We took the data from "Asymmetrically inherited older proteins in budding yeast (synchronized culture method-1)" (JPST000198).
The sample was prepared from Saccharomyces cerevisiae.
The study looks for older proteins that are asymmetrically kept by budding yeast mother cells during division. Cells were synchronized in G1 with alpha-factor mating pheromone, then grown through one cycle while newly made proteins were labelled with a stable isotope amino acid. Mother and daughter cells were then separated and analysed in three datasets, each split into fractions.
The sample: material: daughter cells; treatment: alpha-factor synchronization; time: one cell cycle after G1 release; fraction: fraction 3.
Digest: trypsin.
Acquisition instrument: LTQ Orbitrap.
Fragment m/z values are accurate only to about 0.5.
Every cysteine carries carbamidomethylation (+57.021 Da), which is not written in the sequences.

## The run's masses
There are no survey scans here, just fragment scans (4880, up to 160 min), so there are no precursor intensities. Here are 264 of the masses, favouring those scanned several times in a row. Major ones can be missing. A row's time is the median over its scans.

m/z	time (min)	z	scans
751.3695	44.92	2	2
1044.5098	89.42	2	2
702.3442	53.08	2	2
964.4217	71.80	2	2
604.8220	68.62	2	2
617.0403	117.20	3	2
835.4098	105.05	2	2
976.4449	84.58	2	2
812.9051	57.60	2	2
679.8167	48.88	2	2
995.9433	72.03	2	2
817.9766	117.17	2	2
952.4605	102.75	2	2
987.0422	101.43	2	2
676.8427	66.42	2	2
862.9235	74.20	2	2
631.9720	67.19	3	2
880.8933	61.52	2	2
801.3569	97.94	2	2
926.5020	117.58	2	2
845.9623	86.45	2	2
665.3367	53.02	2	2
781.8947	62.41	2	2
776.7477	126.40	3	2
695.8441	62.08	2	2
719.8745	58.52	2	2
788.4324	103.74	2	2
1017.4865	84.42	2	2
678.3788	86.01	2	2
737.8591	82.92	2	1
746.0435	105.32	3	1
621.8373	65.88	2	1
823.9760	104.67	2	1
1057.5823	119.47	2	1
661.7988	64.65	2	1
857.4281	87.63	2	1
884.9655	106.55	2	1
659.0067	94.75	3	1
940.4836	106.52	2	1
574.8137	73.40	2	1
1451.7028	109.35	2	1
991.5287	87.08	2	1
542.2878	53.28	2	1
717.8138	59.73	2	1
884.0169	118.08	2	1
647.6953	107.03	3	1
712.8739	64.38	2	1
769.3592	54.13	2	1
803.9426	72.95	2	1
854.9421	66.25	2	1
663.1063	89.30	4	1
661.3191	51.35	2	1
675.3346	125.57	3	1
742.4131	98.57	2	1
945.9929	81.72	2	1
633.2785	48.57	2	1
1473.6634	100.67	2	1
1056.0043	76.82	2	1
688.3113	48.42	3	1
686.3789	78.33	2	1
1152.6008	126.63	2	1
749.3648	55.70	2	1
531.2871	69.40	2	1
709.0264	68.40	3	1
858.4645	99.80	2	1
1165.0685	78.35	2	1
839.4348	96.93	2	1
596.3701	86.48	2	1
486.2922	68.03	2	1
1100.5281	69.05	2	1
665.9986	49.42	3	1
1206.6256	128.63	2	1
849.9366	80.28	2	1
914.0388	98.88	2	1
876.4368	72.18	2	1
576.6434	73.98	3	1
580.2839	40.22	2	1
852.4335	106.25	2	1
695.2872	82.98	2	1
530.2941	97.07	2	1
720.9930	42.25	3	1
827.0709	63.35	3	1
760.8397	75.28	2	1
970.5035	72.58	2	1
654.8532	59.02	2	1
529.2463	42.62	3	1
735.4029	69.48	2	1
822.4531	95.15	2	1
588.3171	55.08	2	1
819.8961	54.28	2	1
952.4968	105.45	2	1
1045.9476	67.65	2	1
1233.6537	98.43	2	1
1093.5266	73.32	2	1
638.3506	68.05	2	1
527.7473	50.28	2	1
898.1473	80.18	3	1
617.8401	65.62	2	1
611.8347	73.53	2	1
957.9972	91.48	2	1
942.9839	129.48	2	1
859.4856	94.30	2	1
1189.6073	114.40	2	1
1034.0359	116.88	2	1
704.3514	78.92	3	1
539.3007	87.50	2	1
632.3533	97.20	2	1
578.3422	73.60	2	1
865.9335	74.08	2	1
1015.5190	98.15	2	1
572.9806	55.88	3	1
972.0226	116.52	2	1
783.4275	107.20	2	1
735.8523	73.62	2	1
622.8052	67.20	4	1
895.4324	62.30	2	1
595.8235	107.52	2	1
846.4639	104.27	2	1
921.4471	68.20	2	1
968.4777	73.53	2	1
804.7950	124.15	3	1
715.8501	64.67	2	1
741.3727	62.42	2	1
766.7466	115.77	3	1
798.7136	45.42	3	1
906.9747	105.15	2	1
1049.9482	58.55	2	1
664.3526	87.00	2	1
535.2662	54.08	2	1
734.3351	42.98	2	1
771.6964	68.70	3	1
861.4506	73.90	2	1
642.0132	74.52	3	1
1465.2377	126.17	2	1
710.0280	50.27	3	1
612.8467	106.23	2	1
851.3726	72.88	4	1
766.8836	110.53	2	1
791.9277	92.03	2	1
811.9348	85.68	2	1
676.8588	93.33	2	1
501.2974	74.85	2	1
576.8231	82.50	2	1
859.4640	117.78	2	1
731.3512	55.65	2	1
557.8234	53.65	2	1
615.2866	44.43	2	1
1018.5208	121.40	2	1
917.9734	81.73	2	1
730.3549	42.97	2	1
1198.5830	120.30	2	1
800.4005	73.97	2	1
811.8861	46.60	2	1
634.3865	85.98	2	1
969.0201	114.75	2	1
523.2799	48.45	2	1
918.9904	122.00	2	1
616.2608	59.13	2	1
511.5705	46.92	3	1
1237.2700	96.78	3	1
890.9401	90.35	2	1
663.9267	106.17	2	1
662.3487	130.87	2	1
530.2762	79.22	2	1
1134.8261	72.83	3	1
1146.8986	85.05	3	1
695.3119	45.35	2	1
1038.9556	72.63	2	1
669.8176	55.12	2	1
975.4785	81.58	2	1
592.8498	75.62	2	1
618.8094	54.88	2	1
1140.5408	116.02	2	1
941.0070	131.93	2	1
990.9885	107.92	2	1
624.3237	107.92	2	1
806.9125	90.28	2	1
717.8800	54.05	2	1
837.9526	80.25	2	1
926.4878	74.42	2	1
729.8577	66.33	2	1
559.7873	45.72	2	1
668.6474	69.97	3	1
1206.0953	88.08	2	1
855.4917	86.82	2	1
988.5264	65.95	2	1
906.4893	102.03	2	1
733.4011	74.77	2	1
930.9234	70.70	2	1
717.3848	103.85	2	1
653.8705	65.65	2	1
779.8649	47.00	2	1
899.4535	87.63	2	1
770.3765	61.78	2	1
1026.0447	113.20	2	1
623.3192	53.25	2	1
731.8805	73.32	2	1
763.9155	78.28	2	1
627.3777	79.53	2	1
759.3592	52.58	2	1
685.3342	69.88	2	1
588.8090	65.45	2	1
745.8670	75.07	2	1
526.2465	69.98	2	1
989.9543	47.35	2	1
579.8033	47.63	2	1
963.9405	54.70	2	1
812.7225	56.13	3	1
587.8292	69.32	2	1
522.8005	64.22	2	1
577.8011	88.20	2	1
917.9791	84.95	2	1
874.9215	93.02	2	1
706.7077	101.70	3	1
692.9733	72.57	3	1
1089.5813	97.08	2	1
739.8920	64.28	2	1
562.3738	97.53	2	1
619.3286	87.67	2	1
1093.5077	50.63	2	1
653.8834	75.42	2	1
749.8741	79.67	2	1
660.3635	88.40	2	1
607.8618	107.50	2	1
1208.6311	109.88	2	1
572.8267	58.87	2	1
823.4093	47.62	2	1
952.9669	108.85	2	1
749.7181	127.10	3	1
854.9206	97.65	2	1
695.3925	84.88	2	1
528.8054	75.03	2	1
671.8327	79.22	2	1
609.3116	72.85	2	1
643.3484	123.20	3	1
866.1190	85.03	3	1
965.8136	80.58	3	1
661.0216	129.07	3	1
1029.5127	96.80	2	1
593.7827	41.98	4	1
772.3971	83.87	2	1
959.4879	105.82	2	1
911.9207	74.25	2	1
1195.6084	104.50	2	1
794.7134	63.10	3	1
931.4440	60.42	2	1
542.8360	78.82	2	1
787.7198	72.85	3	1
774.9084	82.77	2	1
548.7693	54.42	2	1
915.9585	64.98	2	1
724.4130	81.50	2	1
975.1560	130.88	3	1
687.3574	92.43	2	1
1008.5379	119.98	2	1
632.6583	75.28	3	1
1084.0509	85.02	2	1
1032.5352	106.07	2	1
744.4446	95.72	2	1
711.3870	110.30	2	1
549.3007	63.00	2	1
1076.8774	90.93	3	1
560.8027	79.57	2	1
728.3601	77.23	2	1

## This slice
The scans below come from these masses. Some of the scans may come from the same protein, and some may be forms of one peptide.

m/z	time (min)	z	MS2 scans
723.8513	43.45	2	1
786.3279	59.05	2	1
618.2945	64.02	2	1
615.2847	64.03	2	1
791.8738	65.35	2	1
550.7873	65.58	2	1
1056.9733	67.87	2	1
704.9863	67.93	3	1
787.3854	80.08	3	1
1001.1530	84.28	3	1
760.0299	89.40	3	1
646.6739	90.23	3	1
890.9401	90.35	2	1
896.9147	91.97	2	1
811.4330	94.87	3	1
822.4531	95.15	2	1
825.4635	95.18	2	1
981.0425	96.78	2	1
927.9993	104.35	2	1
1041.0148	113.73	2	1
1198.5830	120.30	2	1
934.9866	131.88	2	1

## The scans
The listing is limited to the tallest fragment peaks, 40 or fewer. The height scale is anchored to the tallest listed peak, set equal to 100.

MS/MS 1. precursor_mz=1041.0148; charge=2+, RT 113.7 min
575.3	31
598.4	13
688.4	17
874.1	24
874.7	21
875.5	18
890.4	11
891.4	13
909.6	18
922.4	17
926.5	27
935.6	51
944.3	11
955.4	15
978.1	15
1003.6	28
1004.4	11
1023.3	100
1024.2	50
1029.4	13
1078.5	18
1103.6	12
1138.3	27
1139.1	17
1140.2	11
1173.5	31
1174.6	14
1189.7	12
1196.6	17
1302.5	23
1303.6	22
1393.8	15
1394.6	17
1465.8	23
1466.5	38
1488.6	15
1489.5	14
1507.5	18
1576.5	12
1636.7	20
Identified fragments: 598.4 -> y5-NH3, 891.4 -> y7, 926.5 -> b8-H2O, 944.3 -> b8, 1173.5 -> b10-NH3, 1174.6 -> b10-NH3 iso1, 1466.5 -> b12
Putative peptide: TYYAEQTSDMLYELLLK
How sure: 0.65
Alternatives: none
From: Protein EFR3 (EFR3, Q03653), if the peptide is right

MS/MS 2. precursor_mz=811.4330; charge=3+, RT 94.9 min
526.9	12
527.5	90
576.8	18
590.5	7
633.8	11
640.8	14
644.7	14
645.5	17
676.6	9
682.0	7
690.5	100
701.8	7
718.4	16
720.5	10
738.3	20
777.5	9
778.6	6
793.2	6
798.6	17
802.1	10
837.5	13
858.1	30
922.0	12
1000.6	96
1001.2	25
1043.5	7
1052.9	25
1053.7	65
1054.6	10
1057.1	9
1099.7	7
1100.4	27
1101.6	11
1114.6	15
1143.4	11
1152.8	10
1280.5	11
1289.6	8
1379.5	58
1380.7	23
Identified fragments: 576.8 -> y10^2, 633.8 -> y11^2, 640.8 -> b11^2, 690.5 -> b12^2, 738.3 -> y6, 1053.7 -> y9, 1054.6 -> y9 iso1, 1143.4 -> b20^2 or y20-H2O^2, 1152.8 -> y20^2, 1280.5 -> b11, 1379.5 -> b12, 1380.7 -> b12 iso1
Putative peptide: QLLWNGELNVLVSIDPSFLM(ox)K
How sure: 0.60
Alternatives: none
From: Autophagy protein 5 (ATG5, Q12380), if the peptide is right

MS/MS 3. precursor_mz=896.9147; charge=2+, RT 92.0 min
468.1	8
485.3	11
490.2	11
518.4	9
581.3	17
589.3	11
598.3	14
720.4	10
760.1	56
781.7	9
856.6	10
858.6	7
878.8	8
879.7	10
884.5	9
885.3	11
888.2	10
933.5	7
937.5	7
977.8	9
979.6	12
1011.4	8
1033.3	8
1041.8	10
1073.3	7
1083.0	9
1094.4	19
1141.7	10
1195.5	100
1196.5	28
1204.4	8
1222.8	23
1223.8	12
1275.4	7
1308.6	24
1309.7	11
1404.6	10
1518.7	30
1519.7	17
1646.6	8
Identified fragments: 468.1 -> b4-NH3, 485.3 -> b4, 490.2 -> y8^2, 518.4 -> y4, 581.3 -> b5-NH3, 589.3 -> y5, 598.3 -> b5, 720.4 -> y6, 760.1 -> y13^2, 888.2 -> p-H2O^2, 979.6 -> y8, 1073.3 -> b9, 1094.4 -> y9, 1195.5 -> y10, 1196.5 -> y10 iso1, 1204.4 -> b10, 1275.4 -> b11, 1308.6 -> y11, 1309.7 -> y11 iso1, 1404.6 -> b12, 1518.7 -> y13, 1519.7 -> y13 iso1, 1646.6 -> b14
Putative peptide: CNPLITDCVMAELEK
How sure: 0.99
Alternatives: none
From: rRNA-processing protein FCF1 (FCF1, Q05498)

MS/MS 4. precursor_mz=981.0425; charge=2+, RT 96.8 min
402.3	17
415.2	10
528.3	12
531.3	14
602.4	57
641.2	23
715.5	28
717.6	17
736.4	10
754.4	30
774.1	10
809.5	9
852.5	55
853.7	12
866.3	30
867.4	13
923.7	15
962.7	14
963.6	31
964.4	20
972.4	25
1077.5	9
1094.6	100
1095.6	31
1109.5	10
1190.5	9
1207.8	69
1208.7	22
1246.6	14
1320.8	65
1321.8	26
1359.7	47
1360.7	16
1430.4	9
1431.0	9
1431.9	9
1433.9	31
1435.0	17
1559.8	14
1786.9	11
Identified fragments: 402.3 -> y3, 415.2 -> b4, 528.3 -> b5, 531.3 -> y4, 602.4 -> y5, 715.5 -> y6, 717.6 -> y12^2, 736.4 -> b7-H2O, 754.4 -> b7, 774.1 -> y13^2, 809.5 -> y14^2, 852.5 -> y7, 853.7 -> y7 iso1, 866.3 -> y15^2, 923.7 -> y16^2, 962.7 -> y8-H2O, 963.6 -> b9-H2O, 972.4 -> p-H2O^2, 1077.5 -> y9-NH3, 1094.6 -> y9, 1095.6 -> y9 iso1, 1207.8 -> y10, 1208.7 -> y10 iso1, 1246.6 -> b11, 1320.8 -> y11, 1321.8 -> y11 iso1, 1359.7 -> b12, 1360.7 -> b12 iso1, 1433.9 -> y12, 1435.0 -> y12 iso1, 1559.8 -> b14, 1786.9 -> b16
Putative peptide: DDIAILLINQHIAENIR
How sure: 0.99
Alternatives: none
From: V-type proton ATPase subunit F (VMA7, P39111)

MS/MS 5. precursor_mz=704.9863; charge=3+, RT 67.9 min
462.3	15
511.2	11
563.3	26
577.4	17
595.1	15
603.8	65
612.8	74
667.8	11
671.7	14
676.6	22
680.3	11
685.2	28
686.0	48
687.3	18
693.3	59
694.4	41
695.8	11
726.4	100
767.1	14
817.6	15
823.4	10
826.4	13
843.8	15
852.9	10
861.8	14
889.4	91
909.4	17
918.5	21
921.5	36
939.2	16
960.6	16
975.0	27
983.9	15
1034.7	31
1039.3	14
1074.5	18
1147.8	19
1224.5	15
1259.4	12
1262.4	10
Identified fragments: 462.3 -> y4, 511.2 -> b9-H2O^2, 563.3 -> y5, 577.4 -> b10^2, 603.8 -> b11-H2O^2, 612.8 -> b11^2, 726.4 -> y6, 817.6 -> b14-H2O^2, 823.4 -> b7, 826.4 -> b14^2, 852.9 -> b15-H2O^2, 861.8 -> b15^2, 889.4 -> y7, 909.4 -> b16-H2O^2, 918.5 -> b16^2, 960.6 -> y8, 975.0 -> b17-H2O^2, 983.9 -> b17^2 or y17-H2O^2, 1039.3 -> b9, 1074.5 -> y9, 1224.5 -> b11
Putative peptide: KEEDGTYSENAYYTAIMK
How sure: 0.99
Alternatives: none
From: Multisubstrate pseudouridine synthase 7 (PUS7, Q08647)

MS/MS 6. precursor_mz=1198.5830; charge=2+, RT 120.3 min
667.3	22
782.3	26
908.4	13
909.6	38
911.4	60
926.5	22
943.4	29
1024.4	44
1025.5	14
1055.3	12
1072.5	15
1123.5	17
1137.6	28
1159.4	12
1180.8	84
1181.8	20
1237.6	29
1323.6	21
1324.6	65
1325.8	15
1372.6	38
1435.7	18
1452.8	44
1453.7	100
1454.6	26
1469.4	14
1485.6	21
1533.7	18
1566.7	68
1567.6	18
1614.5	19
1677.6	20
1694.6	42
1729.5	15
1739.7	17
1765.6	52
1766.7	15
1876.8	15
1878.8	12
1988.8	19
Identified fragments: 667.3 -> y5, 782.3 -> y6, 911.4 -> y7, 926.5 -> b9-NH3, 943.4 -> b9, 1024.4 -> y8, 1025.5 -> y8 iso1, 1072.5 -> b10, 1123.5 -> y9, 1159.4 -> b11, 1237.6 -> y10, 1324.6 -> y11, 1325.8 -> y11 iso1, 1372.6 -> b13, 1435.7 -> y12-H2O, 1453.7 -> y12, 1454.6 -> y12 iso1, 1485.6 -> b14, 1566.7 -> y13, 1567.6 -> y13 iso1, 1694.6 -> y14, 1765.6 -> y15, 1766.7 -> y15 iso1, 1876.8 -> b17, 1878.8 -> y16, 1988.8 -> b18-NH3
Putative peptide: NNTSTLAQIESNVLEDFEFPK
How sure: 0.99
Alternatives: none
From: Prolyl 3,4-dihydroxylase TPA1 (TPA1, P40032)

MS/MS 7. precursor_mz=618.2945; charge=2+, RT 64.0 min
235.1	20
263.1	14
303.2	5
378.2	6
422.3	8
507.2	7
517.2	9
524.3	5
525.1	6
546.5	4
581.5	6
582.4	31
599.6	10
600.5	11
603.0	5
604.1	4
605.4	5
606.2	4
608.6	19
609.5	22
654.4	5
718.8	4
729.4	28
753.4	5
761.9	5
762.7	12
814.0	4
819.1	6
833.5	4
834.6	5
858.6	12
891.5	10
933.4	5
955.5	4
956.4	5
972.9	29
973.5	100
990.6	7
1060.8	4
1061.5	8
Identified fragments: 235.1 -> a2, 263.1 -> b2, 378.2 -> b3, 422.3 -> y3, 507.2 -> b4, 582.4 -> y4, 609.5 -> p-H2O^2, 654.4 -> b5, 729.4 -> y5, 858.6 -> y6, 955.5 -> y7-H2O, 956.4 -> y7-NH3, 973.5 -> y7
Putative peptide: YVDEFCLQR(+6)
How sure: 0.99
Alternatives: none
From: Uncharacterized protein YOL098C (YOL098C, Q12496)

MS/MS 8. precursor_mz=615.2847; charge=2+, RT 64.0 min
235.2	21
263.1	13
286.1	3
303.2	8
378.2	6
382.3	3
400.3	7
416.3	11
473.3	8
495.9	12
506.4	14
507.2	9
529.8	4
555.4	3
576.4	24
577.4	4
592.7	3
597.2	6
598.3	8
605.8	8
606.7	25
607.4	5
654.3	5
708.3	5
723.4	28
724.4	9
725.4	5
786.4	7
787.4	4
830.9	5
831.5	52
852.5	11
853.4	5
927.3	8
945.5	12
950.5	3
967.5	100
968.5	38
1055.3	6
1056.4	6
Compared with scan 7, the neutral mass is about 6.02 Da lighter. The peaks in common include that scan's b2, b3 and b5. Moved by the same mass: scan 7's y3 to 416.3, y4 to 576.4, y5 to 723.4, y6 to 852.5, y7 to 967.5.
Identified fragments: 235.2 -> a2, 263.1 -> b2, 286.1 -> y2-NH3, 303.2 -> y2, 378.2 -> b3, 416.3 -> y3, 576.4 -> y4, 577.4 -> y4 iso1, 654.3 -> b5, 723.4 -> y5, 724.4 -> y5 iso1, 786.4 -> a6, 852.5 -> y6, 853.4 -> y6 iso1, 927.3 -> b7, 950.5 -> y7-NH3, 967.5 -> y7, 968.5 -> y7 iso1
Putative peptide: YVDEFCLQR
How sure: 0.99
Alternatives: none
From: Uncharacterized protein YOL098C (YOL098C, Q12496)

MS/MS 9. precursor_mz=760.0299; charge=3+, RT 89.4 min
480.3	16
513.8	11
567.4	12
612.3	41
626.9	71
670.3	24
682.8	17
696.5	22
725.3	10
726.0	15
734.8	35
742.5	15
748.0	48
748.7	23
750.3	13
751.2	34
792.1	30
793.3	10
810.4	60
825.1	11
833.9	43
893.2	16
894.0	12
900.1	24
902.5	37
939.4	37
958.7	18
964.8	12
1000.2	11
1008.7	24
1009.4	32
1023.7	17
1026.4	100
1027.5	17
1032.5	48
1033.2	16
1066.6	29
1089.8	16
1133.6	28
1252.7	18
Identified fragments: 567.4 -> b10^2, 612.3 -> b5, 825.1 -> y15-H2O^2, 833.9 -> y15^2, 902.5 -> y16^2, 1023.7 -> y18-H2O^2, 1032.5 -> y9, 1089.8 -> y19^2, 1133.6 -> b10
Putative peptide: VDFIHPGYGFLSENSEFADK(+6)
How sure: 0.90
Alternatives: none
From: Pyruvate carboxylase 2 (PYC2, P32327) (or a close relative)

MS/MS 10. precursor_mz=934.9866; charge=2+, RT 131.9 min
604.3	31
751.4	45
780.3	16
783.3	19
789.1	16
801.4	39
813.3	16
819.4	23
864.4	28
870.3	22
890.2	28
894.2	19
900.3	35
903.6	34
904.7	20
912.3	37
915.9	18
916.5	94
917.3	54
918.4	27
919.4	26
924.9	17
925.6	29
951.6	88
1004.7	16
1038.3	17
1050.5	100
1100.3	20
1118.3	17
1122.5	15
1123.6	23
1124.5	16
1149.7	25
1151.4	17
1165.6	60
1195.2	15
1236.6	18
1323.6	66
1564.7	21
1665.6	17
Identified fragments: 604.3 -> y6, 751.4 -> y7, 801.4 -> b8-H2O, 819.4 -> b8, 864.4 -> y8, 900.3 -> b9-H2O, 951.6 -> y9, 1050.5 -> y10, 1149.7 -> y11, 1236.6 -> y12, 1323.6 -> y13, 1564.7 -> b15
Putative peptide: MDSLVSSVVSLFEVATGK
How sure: 0.99
Alternatives: none
From: Glutamine-dependent NAD(+) synthetase (QNS1, P38795)

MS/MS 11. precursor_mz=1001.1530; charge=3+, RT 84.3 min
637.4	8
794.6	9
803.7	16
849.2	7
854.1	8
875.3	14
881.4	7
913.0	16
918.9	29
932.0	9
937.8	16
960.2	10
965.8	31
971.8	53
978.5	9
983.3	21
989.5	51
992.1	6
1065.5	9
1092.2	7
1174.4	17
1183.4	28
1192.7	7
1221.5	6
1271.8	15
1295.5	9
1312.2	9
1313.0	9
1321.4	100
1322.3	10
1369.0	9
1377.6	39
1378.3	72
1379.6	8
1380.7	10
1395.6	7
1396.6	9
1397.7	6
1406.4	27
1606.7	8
Identified fragments: 637.4 -> b5, 803.7 -> y16^2, 854.1 -> y17^2, 881.4 -> b24^3, 918.9 -> y18^2 or b25^3, 937.8 -> b26^3, 971.8 -> b27^3, 978.5 -> b8, 1065.5 -> b9, 1092.2 -> b19^2, 1174.4 -> y23-H2O^2, 1183.4 -> y23^2 or b21-H2O^2, 1192.7 -> b21^2, 1221.5 -> b22^2, 1271.8 -> b23^2, 1295.5 -> b11, 1312.2 -> b24-H2O^2, 1321.4 -> b24^2, 1377.6 -> b25^2, 1379.6 -> b12-NH3, 1395.6 -> y14, 1396.6 -> b12, 1397.7 -> b12 iso1, 1406.4 -> b26^2, 1606.7 -> b14
Putative peptide: TKDYEPLMSTETPLPLHNDNSGTVLGTA
How sure: 0.99
Alternatives: none
From: Rhomboid-type serine protease 2 (RBD2, Q12270)

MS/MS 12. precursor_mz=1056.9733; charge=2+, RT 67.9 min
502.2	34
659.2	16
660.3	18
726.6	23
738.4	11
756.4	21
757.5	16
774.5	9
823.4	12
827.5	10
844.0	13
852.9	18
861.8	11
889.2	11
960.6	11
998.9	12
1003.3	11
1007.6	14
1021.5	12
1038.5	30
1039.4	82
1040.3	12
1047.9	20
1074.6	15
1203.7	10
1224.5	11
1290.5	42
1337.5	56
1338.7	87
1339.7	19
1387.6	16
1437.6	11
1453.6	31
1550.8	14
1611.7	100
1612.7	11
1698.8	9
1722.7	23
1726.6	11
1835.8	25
The same neutral mass as scan 5, in a different charge state and at about the same time. Shared peaks include that scan's b7, b9, b11, b15^2, y6, y7, y8 and y9.
Identified fragments: 502.2 -> b4, 660.3 -> b6, 726.6 -> y6, 823.4 -> b7, 861.8 -> b15^2, 889.2 -> y7, 960.6 -> y8, 1021.5 -> b9-H2O, 1039.4 -> b9, 1040.3 -> b9 iso1, 1047.9 -> p-H2O^2, 1074.6 -> y9, 1203.7 -> y10, 1224.5 -> b11, 1290.5 -> y11, 1387.6 -> b12, 1453.6 -> y12, 1550.8 -> b13, 1611.7 -> y14, 1612.7 -> y14 iso1, 1722.7 -> b15, 1726.6 -> y15, 1835.8 -> b16
Putative peptide: KEEDGTYSENAYYTAIMK
How sure: 0.99
Alternatives: none
From: Multisubstrate pseudouridine synthase 7 (PUS7, Q08647)

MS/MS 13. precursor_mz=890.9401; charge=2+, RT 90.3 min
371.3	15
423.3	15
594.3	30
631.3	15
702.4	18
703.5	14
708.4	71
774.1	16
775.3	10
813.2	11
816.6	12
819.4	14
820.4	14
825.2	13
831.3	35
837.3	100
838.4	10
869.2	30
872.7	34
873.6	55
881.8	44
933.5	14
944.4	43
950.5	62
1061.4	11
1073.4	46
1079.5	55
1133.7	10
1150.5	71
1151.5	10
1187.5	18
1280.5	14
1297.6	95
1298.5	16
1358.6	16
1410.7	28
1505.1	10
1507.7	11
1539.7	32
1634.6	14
Identified fragments: 371.3 -> b3, 423.3 -> y3, 594.3 -> y5, 631.3 -> b5, 702.4 -> b6, 708.4 -> y6, 819.4 -> y7-H2O, 831.3 -> b7, 837.3 -> y7, 838.4 -> y7 iso1, 881.8 -> p-H2O^2, 933.5 -> y8-NH3, 944.4 -> b8, 950.5 -> y8, 1061.4 -> y9-H2O, 1073.4 -> b9, 1079.5 -> y9, 1150.5 -> y10, 1151.5 -> y10 iso1, 1187.5 -> b10, 1280.5 -> y11-NH3, 1297.6 -> y11, 1298.5 -> y11 iso1, 1358.6 -> b12, 1410.7 -> y12, 1539.7 -> y13, 1634.6 -> b14
Putative peptide: LQEIFAEIENGNFEK
How sure: 0.99
Alternatives: none
From: Uncharacterized protein YOL098C (YOL098C, Q12496)

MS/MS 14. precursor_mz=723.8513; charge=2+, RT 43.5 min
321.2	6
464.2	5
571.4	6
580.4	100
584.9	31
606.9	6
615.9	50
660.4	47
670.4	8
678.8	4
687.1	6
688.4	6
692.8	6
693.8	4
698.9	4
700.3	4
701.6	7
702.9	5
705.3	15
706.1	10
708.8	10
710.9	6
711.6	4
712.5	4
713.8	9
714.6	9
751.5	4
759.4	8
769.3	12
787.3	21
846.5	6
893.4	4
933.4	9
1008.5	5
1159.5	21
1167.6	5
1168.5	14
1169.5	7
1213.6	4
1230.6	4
Identified fragments: 464.2 -> y4, 580.4 -> y11^2, 615.9 -> y12^2, 660.4 -> y6, 670.4 -> b7-H2O, 688.4 -> b7, 769.3 -> b8-H2O, 787.3 -> b8, 846.5 -> y8, 933.4 -> y9, 1159.5 -> y11, 1230.6 -> y12
Putative peptide: SEAPESSVPVTESK
How sure: 0.99
Alternatives: none
From: Cell wall protein SED1 (SED1, Q01589)

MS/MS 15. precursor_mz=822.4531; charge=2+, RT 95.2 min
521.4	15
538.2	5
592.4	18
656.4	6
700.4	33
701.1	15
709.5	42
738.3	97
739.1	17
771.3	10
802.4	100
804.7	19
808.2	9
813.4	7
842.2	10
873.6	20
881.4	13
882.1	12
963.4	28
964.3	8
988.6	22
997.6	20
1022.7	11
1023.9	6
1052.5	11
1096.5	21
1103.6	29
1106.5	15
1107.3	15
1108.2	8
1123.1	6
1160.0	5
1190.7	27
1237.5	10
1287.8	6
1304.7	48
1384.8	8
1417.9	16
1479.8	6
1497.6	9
Identified fragments: 521.4 -> y4, 592.4 -> y5, 656.4 -> b6, 700.4 -> y13-H2O^2, 709.5 -> y13^2, 771.3 -> b7, 802.4 -> y7, 813.4 -> p-H2O^2, 873.6 -> y8, 988.6 -> y9, 1052.5 -> b10, 1103.6 -> y10, 1106.5 -> b11-NH3, 1190.7 -> y11, 1287.8 -> y12-NH3, 1304.7 -> y12, 1384.8 -> b13, 1417.9 -> y13, 1479.8 -> b14-H2O
Putative peptide: IIINSDDAPIANFLK
How sure: 0.99
Alternatives: none
From: General negative regulator of transcription subunit 1 (CDC39, P25655)

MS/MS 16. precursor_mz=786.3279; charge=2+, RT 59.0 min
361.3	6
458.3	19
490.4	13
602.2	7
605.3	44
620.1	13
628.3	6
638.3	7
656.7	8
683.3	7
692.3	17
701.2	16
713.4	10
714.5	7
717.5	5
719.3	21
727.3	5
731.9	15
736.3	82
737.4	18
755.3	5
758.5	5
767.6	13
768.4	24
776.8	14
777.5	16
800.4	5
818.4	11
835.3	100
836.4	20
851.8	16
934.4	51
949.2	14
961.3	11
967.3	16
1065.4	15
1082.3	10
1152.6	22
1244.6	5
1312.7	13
Identified fragments: 361.3 -> y3, 490.4 -> y4, 605.3 -> y5, 620.1 -> b6-H2O, 638.3 -> b6, 656.7 -> y11^2, 683.3 -> y12-H2O^2, 692.3 -> y12^2, 719.3 -> b7-H2O or y6-NH3, 736.3 -> y6, 777.5 -> p-H2O^2, 818.4 -> b8-H2O or y7-NH3, 835.3 -> y7, 934.4 -> y8, 967.3 -> b9, 1065.4 -> y9, 1082.3 -> b10, 1152.6 -> y10, 1312.7 -> y11
Putative peptide: TSACSMVVMDEADR
How sure: 0.99
Alternatives: none
From: ATP-dependent rRNA helicase SPB4 (SPB4, P25808)

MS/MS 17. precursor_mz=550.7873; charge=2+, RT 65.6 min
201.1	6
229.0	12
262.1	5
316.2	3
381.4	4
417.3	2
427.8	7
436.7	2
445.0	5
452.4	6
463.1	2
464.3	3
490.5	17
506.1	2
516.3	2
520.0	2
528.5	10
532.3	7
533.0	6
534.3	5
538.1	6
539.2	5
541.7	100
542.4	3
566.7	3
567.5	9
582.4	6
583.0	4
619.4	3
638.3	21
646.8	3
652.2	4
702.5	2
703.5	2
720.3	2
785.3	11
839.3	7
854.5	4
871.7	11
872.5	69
Identified fragments: 201.1 -> a2, 229.0 -> b2, 316.2 -> b3, 381.4 -> y3, 452.4 -> y4, 516.3 -> b5-H2O, 534.3 -> b5, 541.7 -> p-H2O^2, 567.5 -> y5, 638.3 -> y6, 702.5 -> b7-H2O, 720.3 -> b7, 785.3 -> y7, 854.5 -> y8-H2O, 872.5 -> y8
Putative peptide: VESFADALSR(+6)
How sure: 0.99
Alternatives: none
From: Protein SNQ2 (SNQ2, P32568)

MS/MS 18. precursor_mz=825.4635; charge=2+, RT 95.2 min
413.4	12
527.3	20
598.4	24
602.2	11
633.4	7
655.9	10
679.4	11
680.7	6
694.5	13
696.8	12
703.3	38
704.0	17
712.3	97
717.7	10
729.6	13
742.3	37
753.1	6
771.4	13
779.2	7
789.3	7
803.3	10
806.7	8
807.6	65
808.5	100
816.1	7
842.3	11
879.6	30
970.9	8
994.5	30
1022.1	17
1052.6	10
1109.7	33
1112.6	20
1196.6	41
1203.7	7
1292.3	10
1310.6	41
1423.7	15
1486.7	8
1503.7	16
Compared with scan 15, this peptide measures about 6.02 Da heavier. Recurring here: scan 15's b7 and b10. Shifted by that mass: scan 15's y4 to 527.3, y5 to 598.4, y7 to 808.5, y8 to 879.6, y9 to 994.5.
Identified fragments: 413.4 -> y3, 527.3 -> y4, 598.4 -> y5, 655.9 -> y12^2, 703.3 -> y13-H2O^2, 712.3 -> y13^2, 771.4 -> b7, 808.5 -> y7, 842.3 -> b8, 879.6 -> y8, 994.5 -> y9, 1052.6 -> b10, 1109.7 -> y10, 1196.6 -> y11, 1310.6 -> y12, 1423.7 -> y13
Putative peptide: IIINSDDAPIANFLK(+6)
How sure: 0.99
Alternatives: none
From: General negative regulator of transcription subunit 1 (CDC39, P25655)

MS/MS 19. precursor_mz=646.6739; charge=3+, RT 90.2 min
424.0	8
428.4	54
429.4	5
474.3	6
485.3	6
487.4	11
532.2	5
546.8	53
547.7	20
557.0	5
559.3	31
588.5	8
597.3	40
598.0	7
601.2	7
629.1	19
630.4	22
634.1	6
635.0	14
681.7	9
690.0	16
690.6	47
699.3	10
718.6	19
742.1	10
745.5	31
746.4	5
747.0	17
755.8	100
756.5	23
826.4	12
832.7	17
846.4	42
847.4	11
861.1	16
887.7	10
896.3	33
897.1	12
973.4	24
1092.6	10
Identified fragments: no ion series assigned
Putative peptide: no reliable match

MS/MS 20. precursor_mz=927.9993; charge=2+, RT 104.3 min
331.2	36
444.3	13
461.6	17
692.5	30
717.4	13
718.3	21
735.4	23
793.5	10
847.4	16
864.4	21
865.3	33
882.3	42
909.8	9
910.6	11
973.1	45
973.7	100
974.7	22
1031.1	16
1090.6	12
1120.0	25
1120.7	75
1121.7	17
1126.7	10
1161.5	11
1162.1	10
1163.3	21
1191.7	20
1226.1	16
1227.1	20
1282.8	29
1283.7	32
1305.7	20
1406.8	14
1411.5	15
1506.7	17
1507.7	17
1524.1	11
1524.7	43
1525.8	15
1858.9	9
Identified fragments: 692.5 -> y6, 717.4 -> b7-H2O, 718.3 -> b7-NH3, 735.4 -> b7, 864.4 -> b8-H2O, 865.3 -> b8-NH3, 882.3 -> b8, 973.7 -> y9, 974.7 -> y9 iso1, 1120.7 -> y10, 1121.7 -> y10 iso1, 1163.3 -> b11, 1191.7 -> y11, 1305.7 -> y12, 1406.8 -> y13
Putative peptide: VDSFTNAFPAILEIPSK(+6)
How sure: 0.90
Alternatives: none
From: V-type proton ATPase subunit F (VMA7, P39111)

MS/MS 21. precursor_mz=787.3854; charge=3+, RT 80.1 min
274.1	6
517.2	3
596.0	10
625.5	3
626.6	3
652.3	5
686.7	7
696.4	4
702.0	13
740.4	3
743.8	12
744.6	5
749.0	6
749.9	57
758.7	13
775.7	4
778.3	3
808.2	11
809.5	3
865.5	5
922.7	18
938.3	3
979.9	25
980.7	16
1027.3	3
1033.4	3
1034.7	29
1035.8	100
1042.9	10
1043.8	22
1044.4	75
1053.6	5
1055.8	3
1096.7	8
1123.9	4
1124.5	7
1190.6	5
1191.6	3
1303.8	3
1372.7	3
Identified fragments: 274.1 -> b2, 517.2 -> b4, 596.0 -> y10^2, 652.3 -> y11^2, 696.4 -> y6, 702.0 -> y12^2, 743.8 -> y19-H2O^3, 749.9 -> y19^3, 758.7 -> y13^2, 808.2 -> y14^2, 809.5 -> y7, 865.5 -> y15^2, 922.7 -> y16^2, 938.3 -> y8, 979.9 -> y17^2, 1044.4 -> y18^2, 1053.6 -> y9, 1190.6 -> y10, 1191.6 -> y10 iso1, 1303.8 -> y11
Putative peptide: ICQDNDVIVIHDEIQCGLGR(+6)
How sure: 0.99
Alternatives: none
From: Acetylornithine aminotransferase, mitochondrial (ARG8, P18544)

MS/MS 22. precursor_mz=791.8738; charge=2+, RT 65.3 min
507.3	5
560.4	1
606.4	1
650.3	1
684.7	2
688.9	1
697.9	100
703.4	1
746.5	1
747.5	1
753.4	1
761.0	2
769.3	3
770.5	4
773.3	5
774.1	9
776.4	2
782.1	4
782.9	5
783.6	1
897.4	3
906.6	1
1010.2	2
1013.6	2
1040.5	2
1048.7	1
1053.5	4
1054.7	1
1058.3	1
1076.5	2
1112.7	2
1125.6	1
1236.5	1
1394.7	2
Identified fragments: 507.3 -> y4, 697.9 -> y12^2, 769.3 -> y6, 782.9 -> p-H2O^2, 897.4 -> y7, 1076.5 -> b10, 1236.5 -> b11, 1394.7 -> y12
Putative peptide: STPGDDIQYVCISK
How sure: 0.99
Alternatives: none
From: tRNA:m(4)X modification enzyme TRM13 (TRM13, Q12383)

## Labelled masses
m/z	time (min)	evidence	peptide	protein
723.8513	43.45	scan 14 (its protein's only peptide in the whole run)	SEAPESSVPVTESK	SED1 (rests on one peptide)
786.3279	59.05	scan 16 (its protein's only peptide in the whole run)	TSACSMVVMDEADR	SPB4 (rests on one peptide)
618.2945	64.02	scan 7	YVDEFCLQR(+6)	YOL098C
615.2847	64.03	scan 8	YVDEFCLQR	YOL098C
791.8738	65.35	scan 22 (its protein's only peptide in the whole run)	STPGDDIQYVCISK	TRM13 (rests on one peptide)
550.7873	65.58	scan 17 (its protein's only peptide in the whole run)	VESFADALSR(+6)	SNQ2 (rests on one peptide)
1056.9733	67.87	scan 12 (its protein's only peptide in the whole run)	KEEDGTYSENAYYTAIMK	PUS7 (rests on one peptide)
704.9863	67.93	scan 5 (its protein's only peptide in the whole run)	KEEDGTYSENAYYTAIMK	PUS7 (rests on one peptide)
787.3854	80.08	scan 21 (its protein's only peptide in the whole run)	ICQDNDVIVIHDEIQCGLGR(+6)	ARG8 (rests on one peptide)
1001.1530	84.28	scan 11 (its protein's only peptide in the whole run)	TKDYEPLMSTETPLPLHNDNSGTVLGTA	RBD2 (rests on one peptide)
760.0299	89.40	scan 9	VDFIHPGYGFLSENSEFADK(+6)	PYC2 (or a close relative)
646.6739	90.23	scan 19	unassigned	-
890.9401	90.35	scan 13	LQEIFAEIENGNFEK	YOL098C
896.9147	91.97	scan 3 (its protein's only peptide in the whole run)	CNPLITDCVMAELEK	FCF1 (rests on one peptide)
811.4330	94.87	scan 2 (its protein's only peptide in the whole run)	QLLWNGELNVLVSIDPSFLM(ox)K (uncertain)	ATG5, if the peptide is right (rests on one peptide)
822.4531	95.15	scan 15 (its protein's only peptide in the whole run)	IIINSDDAPIANFLK	CDC39 (rests on one peptide)
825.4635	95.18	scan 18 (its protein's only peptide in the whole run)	IIINSDDAPIANFLK(+6)	CDC39 (rests on one peptide)
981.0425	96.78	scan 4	DDIAILLINQHIAENIR	VMA7
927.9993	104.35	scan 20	VDSFTNAFPAILEIPSK(+6)	VMA7
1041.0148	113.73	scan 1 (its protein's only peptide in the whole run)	TYYAEQTSDMLYELLLK (uncertain)	EFR3, if the peptide is right (rests on one peptide)
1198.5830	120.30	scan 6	NNTSTLAQIESNVLEDFEFPK	TPA1
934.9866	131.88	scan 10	MDSLVSSVVSLFEVATGK	QNS1

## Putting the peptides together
- Scans 4 and 20: 2 peptides of V-type proton ATPase subunit F (VMA7, P39111). These scans cover residues 62-78 and 81-97 of its 118 residues.
- Scans 7, 8 and 13: 2 peptides of Uncharacterized protein YOL098C (YOL098C, Q12496). These scans cover residues 723-737 and 947-955 of its 1037 residues.